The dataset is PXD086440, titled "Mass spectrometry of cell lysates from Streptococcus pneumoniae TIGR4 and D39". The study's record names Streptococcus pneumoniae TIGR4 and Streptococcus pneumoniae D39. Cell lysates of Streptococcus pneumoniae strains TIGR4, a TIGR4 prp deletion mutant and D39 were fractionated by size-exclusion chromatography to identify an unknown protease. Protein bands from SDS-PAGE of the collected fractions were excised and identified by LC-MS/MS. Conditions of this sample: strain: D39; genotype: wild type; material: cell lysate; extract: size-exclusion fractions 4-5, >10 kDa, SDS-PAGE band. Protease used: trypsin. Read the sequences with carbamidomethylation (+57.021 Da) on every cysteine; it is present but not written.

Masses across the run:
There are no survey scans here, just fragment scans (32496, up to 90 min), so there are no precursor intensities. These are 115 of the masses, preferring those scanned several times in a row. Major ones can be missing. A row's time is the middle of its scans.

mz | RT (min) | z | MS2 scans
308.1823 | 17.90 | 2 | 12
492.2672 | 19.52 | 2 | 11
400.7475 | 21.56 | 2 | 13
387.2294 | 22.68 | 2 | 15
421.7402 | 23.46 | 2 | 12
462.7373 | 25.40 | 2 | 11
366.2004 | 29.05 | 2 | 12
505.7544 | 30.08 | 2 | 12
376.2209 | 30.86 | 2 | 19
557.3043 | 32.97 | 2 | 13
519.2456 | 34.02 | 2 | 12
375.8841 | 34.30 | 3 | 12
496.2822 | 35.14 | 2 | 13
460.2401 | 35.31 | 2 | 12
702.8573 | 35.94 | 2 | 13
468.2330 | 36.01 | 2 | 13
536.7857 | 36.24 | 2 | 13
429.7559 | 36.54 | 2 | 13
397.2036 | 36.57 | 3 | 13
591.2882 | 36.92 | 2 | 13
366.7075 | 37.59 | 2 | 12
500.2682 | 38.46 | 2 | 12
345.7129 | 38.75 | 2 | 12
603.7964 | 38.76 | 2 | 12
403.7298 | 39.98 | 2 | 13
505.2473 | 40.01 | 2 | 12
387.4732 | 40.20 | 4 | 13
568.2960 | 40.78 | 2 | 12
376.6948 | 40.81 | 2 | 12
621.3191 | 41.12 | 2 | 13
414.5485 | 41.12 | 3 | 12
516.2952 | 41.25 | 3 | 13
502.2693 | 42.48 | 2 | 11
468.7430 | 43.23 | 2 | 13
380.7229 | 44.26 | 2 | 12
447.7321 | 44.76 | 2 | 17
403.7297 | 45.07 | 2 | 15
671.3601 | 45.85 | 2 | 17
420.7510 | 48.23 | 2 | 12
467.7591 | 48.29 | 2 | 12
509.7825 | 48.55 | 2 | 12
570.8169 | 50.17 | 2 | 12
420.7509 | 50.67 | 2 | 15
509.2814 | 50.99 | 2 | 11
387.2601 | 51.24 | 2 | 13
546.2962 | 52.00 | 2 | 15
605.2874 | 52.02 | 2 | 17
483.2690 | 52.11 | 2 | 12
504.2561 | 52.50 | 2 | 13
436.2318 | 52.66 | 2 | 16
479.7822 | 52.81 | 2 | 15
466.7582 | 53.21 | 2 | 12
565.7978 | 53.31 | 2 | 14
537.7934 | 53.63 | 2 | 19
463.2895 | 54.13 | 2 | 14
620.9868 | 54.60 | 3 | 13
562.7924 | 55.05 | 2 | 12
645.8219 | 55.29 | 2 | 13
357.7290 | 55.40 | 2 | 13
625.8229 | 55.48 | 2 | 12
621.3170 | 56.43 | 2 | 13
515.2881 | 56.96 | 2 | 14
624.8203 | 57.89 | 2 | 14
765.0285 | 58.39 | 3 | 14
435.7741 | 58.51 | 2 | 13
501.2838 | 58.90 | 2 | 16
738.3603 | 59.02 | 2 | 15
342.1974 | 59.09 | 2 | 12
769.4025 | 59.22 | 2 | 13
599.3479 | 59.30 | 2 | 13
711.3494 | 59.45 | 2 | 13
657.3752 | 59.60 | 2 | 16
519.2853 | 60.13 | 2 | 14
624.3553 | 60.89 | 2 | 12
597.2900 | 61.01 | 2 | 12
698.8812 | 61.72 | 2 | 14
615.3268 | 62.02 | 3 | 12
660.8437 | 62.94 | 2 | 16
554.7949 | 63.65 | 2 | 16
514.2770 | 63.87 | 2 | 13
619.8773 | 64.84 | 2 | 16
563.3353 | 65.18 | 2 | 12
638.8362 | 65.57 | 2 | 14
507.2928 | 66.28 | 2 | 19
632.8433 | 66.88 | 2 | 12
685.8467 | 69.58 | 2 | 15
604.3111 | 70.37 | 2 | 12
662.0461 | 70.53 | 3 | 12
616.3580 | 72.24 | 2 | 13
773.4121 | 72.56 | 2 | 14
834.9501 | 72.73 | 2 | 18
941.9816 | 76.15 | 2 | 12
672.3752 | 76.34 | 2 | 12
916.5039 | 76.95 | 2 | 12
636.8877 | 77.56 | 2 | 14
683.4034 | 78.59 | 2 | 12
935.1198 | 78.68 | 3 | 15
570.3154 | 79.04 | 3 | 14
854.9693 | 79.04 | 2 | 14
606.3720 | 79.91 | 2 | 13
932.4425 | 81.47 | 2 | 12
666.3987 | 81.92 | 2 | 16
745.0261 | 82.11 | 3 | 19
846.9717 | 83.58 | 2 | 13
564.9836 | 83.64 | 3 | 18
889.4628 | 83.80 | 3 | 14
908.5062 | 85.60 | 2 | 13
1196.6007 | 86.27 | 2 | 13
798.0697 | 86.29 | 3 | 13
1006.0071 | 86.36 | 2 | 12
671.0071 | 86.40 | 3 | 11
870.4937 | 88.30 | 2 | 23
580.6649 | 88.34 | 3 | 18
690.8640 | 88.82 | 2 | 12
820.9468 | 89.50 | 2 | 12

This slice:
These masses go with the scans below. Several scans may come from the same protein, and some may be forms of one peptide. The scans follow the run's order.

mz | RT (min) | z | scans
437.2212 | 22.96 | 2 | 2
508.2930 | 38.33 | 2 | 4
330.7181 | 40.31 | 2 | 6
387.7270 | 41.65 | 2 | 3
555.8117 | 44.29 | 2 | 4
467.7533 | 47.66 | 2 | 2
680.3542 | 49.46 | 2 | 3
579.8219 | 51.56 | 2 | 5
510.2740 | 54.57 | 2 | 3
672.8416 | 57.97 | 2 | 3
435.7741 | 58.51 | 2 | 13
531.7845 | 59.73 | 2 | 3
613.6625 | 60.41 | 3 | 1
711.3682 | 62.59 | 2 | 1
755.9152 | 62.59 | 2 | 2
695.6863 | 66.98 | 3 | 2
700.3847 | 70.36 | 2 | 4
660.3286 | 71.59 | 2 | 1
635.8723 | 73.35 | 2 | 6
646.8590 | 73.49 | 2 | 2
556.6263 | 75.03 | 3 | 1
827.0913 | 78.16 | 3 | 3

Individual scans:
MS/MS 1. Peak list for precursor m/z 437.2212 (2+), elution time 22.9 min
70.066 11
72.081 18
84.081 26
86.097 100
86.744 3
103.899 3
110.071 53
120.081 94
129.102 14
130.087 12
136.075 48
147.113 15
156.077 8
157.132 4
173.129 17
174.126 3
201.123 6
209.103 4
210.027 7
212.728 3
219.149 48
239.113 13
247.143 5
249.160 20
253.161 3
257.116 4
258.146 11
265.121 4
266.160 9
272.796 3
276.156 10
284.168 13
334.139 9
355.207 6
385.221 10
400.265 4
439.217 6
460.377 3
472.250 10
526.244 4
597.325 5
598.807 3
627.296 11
Fragment ions:
- immonium V, 72.081
- immonium K-NH3, 84.081
- immonium F, 120.081
- y1-H2O, 129.102
- y1-NH3, 130.087
- immonium Y, 136.075
- y1, 147.113
- internal-VT-CO, 173.129
- internal-VT, 201.123
- a2, 219.149
- b2, 247.143
- y2-H2O, 258.146
- y2, 276.156
- y3, 439.217
- y4, 526.244
- y5, 627.296
Proposed peptide: FVTSYEK (confidence 99%)

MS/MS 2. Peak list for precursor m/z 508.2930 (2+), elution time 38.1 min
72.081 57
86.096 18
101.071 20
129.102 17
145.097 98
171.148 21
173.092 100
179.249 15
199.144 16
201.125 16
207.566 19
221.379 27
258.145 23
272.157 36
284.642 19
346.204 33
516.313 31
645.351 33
Fragment ions:
- immonium V, 72.081
- immonium L/I, 86.096
- immonium Q, 101.071
- y1-H2O, 129.102
- a2, 145.097
- internal-VV-CO, 171.148
- b2, 173.092
- internal-VV, 199.144
- y2-NH3, 258.145
- b3, 272.157
- y3, 346.204
- y5, 516.313
- y6, 645.351
Proposed peptide: TAVVEGLAQK (confidence 99%)

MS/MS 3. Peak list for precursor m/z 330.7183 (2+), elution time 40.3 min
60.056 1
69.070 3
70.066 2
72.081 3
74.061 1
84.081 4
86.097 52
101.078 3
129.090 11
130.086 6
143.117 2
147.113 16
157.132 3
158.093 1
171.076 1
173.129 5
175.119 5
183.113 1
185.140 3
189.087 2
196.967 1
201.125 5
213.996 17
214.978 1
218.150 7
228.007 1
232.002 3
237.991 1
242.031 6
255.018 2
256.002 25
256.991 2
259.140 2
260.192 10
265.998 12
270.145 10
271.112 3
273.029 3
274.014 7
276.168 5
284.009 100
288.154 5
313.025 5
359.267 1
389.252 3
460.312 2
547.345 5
Fragment ions: -
Proposed peptide: none found

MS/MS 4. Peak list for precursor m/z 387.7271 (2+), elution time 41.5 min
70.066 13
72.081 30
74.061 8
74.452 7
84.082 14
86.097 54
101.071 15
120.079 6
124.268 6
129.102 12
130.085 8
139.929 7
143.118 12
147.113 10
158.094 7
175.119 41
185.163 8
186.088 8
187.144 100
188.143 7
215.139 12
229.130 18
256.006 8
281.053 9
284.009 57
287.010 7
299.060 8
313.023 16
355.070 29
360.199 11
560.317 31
Fragment ions:
- a1, 74.061
- immonium L/I, 86.097
- immonium Q, 101.071
- y1-NH3, 158.094
- y1, 175.119
- internal-GQ, 186.088
- a2, 187.144
- b2, 215.139
- y3, 360.199
- y5, 560.317
Proposed peptide: TLSLGQR (confidence 50%)

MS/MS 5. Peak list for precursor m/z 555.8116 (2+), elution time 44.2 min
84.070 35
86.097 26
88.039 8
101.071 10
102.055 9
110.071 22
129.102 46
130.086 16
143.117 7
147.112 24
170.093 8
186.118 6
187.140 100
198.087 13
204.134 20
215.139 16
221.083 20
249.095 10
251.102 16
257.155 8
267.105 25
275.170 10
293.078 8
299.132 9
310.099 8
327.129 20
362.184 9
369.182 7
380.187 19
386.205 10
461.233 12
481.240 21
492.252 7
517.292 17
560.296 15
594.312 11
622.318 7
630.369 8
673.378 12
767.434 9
Fragment ions:
- immonium L/I, 86.097
- immonium Q, 101.071
- immonium E, 102.055
- immonium H, 110.071
- y1-H2O, 129.102
- y1-NH3, 130.086
- y1, 147.112
- b2, 215.139
- y2, 275.170
- y3-H2O, 386.205
- b4, 481.240
- y4, 517.292
- y6, 767.434
Proposed peptide: TIEHIIEQK (confidence 99%)

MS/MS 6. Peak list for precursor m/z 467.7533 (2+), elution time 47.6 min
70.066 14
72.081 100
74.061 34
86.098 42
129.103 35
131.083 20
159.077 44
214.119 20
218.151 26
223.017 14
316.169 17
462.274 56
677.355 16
Fragment ions:
- immonium P, 70.066
- immonium V, 72.081
- a1, 74.061
- y1-H2O, 129.103
- a2, 131.083
- b2, 159.077
- internal-VN, 214.119
- y2, 218.151
- y4, 462.274
- y6, 677.355
Proposed peptide: TGVNTPFAK (confidence 99%)

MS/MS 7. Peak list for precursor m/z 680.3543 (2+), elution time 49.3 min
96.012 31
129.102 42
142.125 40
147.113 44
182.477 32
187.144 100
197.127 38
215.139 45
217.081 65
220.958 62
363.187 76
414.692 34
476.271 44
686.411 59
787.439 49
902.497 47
Fragment ions:
- y1-H2O, 129.102
- y1, 147.113
- a2, 187.144
- b2-H2O, 197.127
- b2, 215.139
- internal-TD, 217.081
- y3, 363.187
- y4, 476.271
- y6, 686.411
Proposed peptide: ITDQDTPIISEK (confidence 99%)

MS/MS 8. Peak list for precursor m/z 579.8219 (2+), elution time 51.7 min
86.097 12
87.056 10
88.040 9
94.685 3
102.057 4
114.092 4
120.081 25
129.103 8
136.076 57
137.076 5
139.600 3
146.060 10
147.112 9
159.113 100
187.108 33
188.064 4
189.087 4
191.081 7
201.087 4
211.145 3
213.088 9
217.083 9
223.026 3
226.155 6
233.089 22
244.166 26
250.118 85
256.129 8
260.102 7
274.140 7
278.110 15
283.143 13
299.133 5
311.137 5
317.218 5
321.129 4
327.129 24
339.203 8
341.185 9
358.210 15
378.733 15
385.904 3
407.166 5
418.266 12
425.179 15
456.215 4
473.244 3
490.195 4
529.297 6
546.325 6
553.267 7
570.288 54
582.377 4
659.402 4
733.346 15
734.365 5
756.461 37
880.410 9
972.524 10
Fragment ions:
- immonium L/I, 86.097
- y1-H2O, 129.103
- y1, 147.112
- a2, 159.113
- b2, 187.108
- b3-H2O, 256.129
- b3, 274.140
- y3, 317.218
- internal-PLQ, 339.203
- y7++, 378.733
- y4, 418.266
- y5-NH3, 529.297
- y5, 546.325
- y6, 659.402
- y7, 756.461
- y9, 972.524
Proposed peptide: SVSEPLQTGLK (confidence 99%)
Probably co-isolated: NYFYPDNPK (2+, m/z 579.27): y2 244.166, y3 358.210, b3 425.179, y5 570.288, y6 733.346

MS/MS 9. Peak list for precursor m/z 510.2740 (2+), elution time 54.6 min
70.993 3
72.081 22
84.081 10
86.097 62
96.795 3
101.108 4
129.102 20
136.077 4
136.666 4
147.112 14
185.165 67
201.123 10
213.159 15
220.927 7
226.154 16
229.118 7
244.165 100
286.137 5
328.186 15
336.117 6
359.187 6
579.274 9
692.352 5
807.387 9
Fragment ions:
- immonium V, 72.081
- immonium K-NH3, 84.081
- immonium L/I, 86.097
- immonium K, 101.108
- y1-H2O, 129.102
- immonium Y, 136.077
- y1, 147.112
- a2, 185.165
- internal-DL-CO, 201.123
- b2, 213.159
- y2-H2O, 226.154
- internal-DL, 229.118
- y2, 244.165
- internal-DLG, 286.137
- b3, 328.186
- internal-GYD, 336.117
- y3, 359.187
- y5, 579.274
- y6, 692.352
- y7, 807.387
Proposed peptide: LVDLGYDPK (confidence 99%)

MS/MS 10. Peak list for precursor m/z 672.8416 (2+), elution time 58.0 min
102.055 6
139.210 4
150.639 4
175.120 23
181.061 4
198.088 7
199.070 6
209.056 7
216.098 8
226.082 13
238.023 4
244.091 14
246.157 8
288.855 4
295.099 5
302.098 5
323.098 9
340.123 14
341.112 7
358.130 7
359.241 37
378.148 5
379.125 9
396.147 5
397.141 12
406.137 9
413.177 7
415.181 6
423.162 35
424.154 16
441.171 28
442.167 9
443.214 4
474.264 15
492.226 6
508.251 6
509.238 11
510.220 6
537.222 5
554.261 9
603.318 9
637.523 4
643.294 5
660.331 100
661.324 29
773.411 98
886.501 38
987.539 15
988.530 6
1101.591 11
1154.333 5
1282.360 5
Fragment ions:
- a1, 102.055
- y1, 175.120
- a2, 216.098
- b2-H2O, 226.082
- b2, 244.091
- y2, 246.157
- internal-GED, 302.098
- b3-H2O, 340.123
- b3-NH3, 341.112
- b3, 358.130
- y3, 359.241
- internal-LGED, 415.181
- b4-H2O, 441.171
- y4, 474.264
- b5-H2O, 554.261
- y5, 603.318
- y6-NH3, 643.294
- y6, 660.331
- y7, 773.411
- y8, 886.501
- y9, 987.539
- y10, 1101.591
Proposed peptide: ENNTLLGEDIAR (confidence 99%)

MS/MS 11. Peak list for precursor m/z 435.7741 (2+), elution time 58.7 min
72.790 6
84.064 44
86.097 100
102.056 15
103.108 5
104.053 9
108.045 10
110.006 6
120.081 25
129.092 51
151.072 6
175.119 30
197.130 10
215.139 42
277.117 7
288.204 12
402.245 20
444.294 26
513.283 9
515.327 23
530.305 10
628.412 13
Fragment ions:
- immonium L/I, 86.097
- a1, 102.056
- y1, 175.119
- a2, 215.139
- y4, 444.294
- y5, 515.327
- y6, 628.412
Proposed peptide: EIIAGLVR (confidence 70%); alternatively EILINIR (confidence 15%)

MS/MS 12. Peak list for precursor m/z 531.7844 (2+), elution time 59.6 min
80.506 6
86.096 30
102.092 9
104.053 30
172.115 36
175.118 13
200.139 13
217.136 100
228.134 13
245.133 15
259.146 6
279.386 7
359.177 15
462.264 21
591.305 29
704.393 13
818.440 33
Fragment ions:
- immonium L/I, 86.096
- immonium M, 104.053
- y1, 175.118
- internal-IN-CO, 200.139
- a2, 217.136
- internal-IN, 228.134
- b2, 245.133
- b3, 359.177
- y4, 462.264
- y5, 591.305
- y6, 704.393
- y7, 818.440
Proposed peptide: MINIESVTR (confidence 99%)

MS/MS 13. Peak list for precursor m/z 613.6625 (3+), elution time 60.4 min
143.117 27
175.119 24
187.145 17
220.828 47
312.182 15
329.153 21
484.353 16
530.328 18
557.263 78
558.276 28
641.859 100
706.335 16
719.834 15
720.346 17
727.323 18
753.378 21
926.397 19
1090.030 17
Fragment ions:
- y1, 175.119
- b3, 329.153
- y4, 530.328
- b5, 557.263
- y11++, 641.859
- b13++, 719.834
- b7, 753.378
Proposed peptide: RGDIDPVIGRDDEIIR (confidence 90%)

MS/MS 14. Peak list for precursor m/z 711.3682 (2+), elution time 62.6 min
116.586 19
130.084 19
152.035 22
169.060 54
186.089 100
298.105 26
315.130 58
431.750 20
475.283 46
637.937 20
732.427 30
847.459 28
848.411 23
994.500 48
Fragment ions:
- b2-NH3, 169.060
- b2, 186.089
- b3-NH3, 298.105
- b3, 315.130
- y4, 475.283
- y7, 732.427
- y8, 847.459
Proposed peptide: GQEIFDGTVSQLK (confidence 90%)

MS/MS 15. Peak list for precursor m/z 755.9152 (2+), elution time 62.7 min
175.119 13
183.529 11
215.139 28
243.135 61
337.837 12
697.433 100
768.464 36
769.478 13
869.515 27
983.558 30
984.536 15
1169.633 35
Fragment ions:
- y1, 175.119
- a2, 215.139
- b2, 243.135
- y7, 697.433
- y8, 768.464
- y9, 869.515
- y10, 983.558
- y12, 1169.633
Proposed peptide: LEVGENTAPVAAALR (confidence 99%)

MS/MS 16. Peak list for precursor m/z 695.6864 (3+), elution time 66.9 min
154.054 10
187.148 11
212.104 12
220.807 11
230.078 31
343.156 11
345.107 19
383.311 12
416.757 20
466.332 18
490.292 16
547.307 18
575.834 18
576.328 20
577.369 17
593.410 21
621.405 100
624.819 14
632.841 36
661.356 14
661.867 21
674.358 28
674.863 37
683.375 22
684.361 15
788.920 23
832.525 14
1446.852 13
Fragment ions: -
Proposed peptide: unidentified

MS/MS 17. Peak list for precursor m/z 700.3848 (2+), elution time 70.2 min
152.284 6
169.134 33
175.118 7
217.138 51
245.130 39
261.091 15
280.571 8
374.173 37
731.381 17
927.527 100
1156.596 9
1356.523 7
Fragment ions:
- y1, 175.118
- a2, 217.138
- b2, 245.130
- internal-ME, 261.091
- b3, 374.173
- y9, 927.527
Proposed peptide: IMEVPVGESLIGR (confidence 90%)

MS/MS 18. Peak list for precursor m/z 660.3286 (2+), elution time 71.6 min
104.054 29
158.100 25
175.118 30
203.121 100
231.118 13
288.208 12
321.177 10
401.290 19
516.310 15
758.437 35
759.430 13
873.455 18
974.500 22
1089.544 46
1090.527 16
Fragment ions:
- immonium M, 104.054
- y1, 175.118
- a2, 203.121
- b2, 231.118
- y2, 288.208
- y3, 401.290
- y4, 516.310
- y6, 758.437
- y7, 873.455
- y8, 974.500
- y9, 1089.544
Proposed peptide: MVDTDIEDIIR (confidence 99%)

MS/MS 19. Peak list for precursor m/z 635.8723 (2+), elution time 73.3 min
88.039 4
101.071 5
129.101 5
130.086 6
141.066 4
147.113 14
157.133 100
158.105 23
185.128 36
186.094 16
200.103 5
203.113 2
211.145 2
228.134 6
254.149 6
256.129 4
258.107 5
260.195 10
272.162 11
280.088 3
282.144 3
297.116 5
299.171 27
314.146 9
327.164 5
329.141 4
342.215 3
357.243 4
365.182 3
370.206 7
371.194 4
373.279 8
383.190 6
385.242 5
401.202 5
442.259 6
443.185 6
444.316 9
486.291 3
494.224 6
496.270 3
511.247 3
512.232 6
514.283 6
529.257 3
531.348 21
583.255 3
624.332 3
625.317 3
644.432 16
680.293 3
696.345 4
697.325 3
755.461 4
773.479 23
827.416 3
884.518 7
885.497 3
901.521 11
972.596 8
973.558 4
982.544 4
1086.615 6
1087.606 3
Fragment ions:
- immonium Q, 101.071
- y1-H2O, 129.101
- y1-NH3, 130.086
- y1, 147.113
- a2, 157.133
- b2, 185.128
- internal-AQ, 200.103
- internal-IN, 228.134
- internal-ISA-H2O, 254.149
- internal-QE, 258.107
- y2, 260.195
- internal-ISA, 272.162
- b3-NH3, 282.144
- b3, 299.171
- internal-NAQ, 314.146
- a4, 342.215
- b4, 370.206
- internal-QEI, 371.194
- y3, 373.279
- internal-ISAL, 385.242
- internal-EISA, 401.202
- y8-H2O++, 442.259
- internal-NAQE, 443.185
- y4, 444.316
- y5, 531.348
- y6, 644.432
- y7-H2O, 755.461
- y7, 773.479
- b8, 827.416
- y8-NH3, 884.518
- y8, 901.521
- y10, 1086.615
Proposed peptide: AINAQEISALIK (confidence 99%)

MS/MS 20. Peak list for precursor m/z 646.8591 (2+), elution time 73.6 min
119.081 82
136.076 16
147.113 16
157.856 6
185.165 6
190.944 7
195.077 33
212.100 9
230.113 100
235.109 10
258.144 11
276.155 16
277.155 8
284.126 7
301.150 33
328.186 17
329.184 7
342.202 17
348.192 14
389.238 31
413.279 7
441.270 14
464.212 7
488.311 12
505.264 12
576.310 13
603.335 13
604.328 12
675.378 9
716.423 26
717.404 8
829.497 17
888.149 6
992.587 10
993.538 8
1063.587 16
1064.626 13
Fragment ions:
- immonium Y, 136.076
- y1, 147.113
- b2-H2O, 212.100
- b2, 230.113
- internal-AY, 235.109
- y2-H2O, 258.144
- y2, 276.155
- internal-YL, 277.155
- b3-NH3, 284.126
- b3, 301.150
- internal-LDV, 328.186
- internal-LLD, 342.202
- internal-AYL, 348.192
- y3, 389.238
- internal-LLDV, 441.270
- b4, 464.212
- y4, 488.311
- internal-YLLD, 505.264
- y5, 603.335
- y6, 716.423
- y7, 829.497
- y9, 1063.587
Proposed peptide: TQAYLLDVIEK (confidence 99%)

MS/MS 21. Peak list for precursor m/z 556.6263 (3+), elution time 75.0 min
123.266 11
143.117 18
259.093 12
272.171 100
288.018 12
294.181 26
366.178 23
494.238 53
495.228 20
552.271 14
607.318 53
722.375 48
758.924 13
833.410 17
Fragment ions:
- internal-EE, 259.093
- y2, 294.181
- b3, 366.178
- b4, 494.238
- y4, 552.271
- b5, 607.318
- y6, 722.375
- b7, 833.410
Proposed peptide: DLHQIPEIGLEEFK (confidence 99%)

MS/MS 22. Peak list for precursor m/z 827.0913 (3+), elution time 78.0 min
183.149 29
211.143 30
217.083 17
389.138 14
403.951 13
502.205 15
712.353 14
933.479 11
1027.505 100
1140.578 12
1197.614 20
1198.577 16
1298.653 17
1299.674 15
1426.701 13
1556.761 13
Fragment ions:
- internal-LP-CO, 183.149
- internal-LP, 211.143
- b2, 217.083
- b5, 502.205
- b7, 712.353
- y9, 1027.505
- y10, 1140.578
- y11, 1197.614
- y12, 1298.653
- y13, 1426.701
Proposed peptide: TDIDGLPIVEQTGLPFASQHQGR (confidence 90%)

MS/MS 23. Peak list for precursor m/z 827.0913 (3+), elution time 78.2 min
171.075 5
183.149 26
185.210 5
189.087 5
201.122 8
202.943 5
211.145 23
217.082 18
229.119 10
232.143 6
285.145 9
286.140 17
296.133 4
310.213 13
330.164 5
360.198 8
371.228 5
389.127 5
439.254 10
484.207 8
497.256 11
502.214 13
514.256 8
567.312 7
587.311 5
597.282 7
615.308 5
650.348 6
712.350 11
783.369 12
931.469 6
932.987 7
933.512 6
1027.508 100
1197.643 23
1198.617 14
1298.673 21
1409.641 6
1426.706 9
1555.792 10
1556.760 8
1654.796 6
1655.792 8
The same precursor as scan 22 and at about the same time. The peaks in common include that scan's b2, b5, b7, y9, y12 and y13.
Fragment ions:
- internal-LP-CO, 183.149
- a2, 189.087
- internal-DI-CO, 201.122
- internal-LP, 211.145
- b2, 217.082
- internal-DI, 229.119
- y2, 232.143
- internal-IDG, 286.140
- internal-PIV, 310.213
- b3, 330.164
- y3, 360.198
- internal-PIVE, 439.254
- b5-H2O, 484.207
- y4, 497.256
- b5, 502.214
- y9++, 514.256
- internal-PIVEQ, 567.312
- b6-H2O, 597.282
- b6, 615.308
- b7, 712.350
- y17++, 932.987
- y9, 1027.508
- y12, 1298.673
- y13, 1426.706
Proposed peptide: TDIDGLPIVEQTGLPFASQHQGR (confidence 99%)

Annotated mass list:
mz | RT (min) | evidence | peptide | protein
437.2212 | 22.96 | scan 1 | FVTSYEK | ezrA
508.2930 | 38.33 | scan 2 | TAVVEGLAQK | clpE
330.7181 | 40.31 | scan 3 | unlabelled | -
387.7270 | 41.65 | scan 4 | TLSLGQR (uncertain) | ABC transporter, ATP-binding protein (A0A0H2ZNT7), if the peptide is right
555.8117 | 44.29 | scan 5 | TIEHIIEQK | clpE
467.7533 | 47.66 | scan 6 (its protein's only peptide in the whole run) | TGVNTPFAK | aroB (rests on one peptide)
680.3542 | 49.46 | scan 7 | ITDQDTPIISEK | a variant or close relative of clpE
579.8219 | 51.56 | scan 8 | SVSEPLQTGLK | atpA
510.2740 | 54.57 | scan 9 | LVDLGYDPK | clpE
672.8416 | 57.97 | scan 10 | ENNTLLGEDIAR | ezrA
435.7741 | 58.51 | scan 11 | EIIAGLVR (uncertain) | pnp, if the peptide is right
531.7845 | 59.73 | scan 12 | MINIESVTR | ezrA
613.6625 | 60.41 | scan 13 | RGDIDPVIGRDDEIIR | clpE
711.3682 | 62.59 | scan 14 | GQEIFDGTVSQLK | ABC transporter, ATP-binding protein (A0A0H2ZNT7)
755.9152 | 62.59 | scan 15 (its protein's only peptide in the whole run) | LEVGENTAPVAAALR | Hydrolase, NUDIX family protein (A0A0H2ZMG9) (rests on one peptide)
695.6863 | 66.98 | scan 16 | unlabelled | -
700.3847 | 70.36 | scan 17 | IMEVPVGESLIGR | atpA
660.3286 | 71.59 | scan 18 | MVDTDIEDIIR | ABC transporter, ATP-binding protein (A0A0H2ZNT7)
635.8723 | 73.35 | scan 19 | AINAQEISALIK | atpA
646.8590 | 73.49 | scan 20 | TQAYLLDVIEK | SPD_1922 (or a close relative)
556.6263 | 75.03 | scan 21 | DLHQIPEIGLEEFK | SPD_1922 (or a close relative)
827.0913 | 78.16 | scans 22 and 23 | TDIDGLPIVEQTGLPFASQHQGR | SPD_1922 (or a close relative)

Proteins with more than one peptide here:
- Scans 1, 10 and 12: 3 peptides of Septation ring formation regulator EzrA (ezrA, Q97RK0). These scans cover residues 328-339, 472-480 and 562-568 of its 575 residues.
- Scans 2, 5, 7, 9 and 13: 5 peptides of ATP-dependent Clp protease ATP-binding subunit ClpE (clpE, P35594) or of its close relatives.
- Scans 8, 17 and 19: 3 peptides of ATP synthase subunit alpha (atpA, Q97PT4). These scans cover residues 2-13, 94-106 and 141-151 of its 501 residues.
- Scans 14 and 18: 2 peptides of ABC transporter, ATP-binding protein (SPD_0554, A0A0H2ZNT7). These scans cover residues 233-245 and 313-323 of its 330 residues. Scan 4 may belong here too.
- Scans 20, 21, 22 and 23: 3 peptides of N-acetyldiaminopimelate deacetylase (SPD_1922, Q04I78). These scans cover residues 10-34 and 68-90 of its 376 residues. Each could also come from a close relative.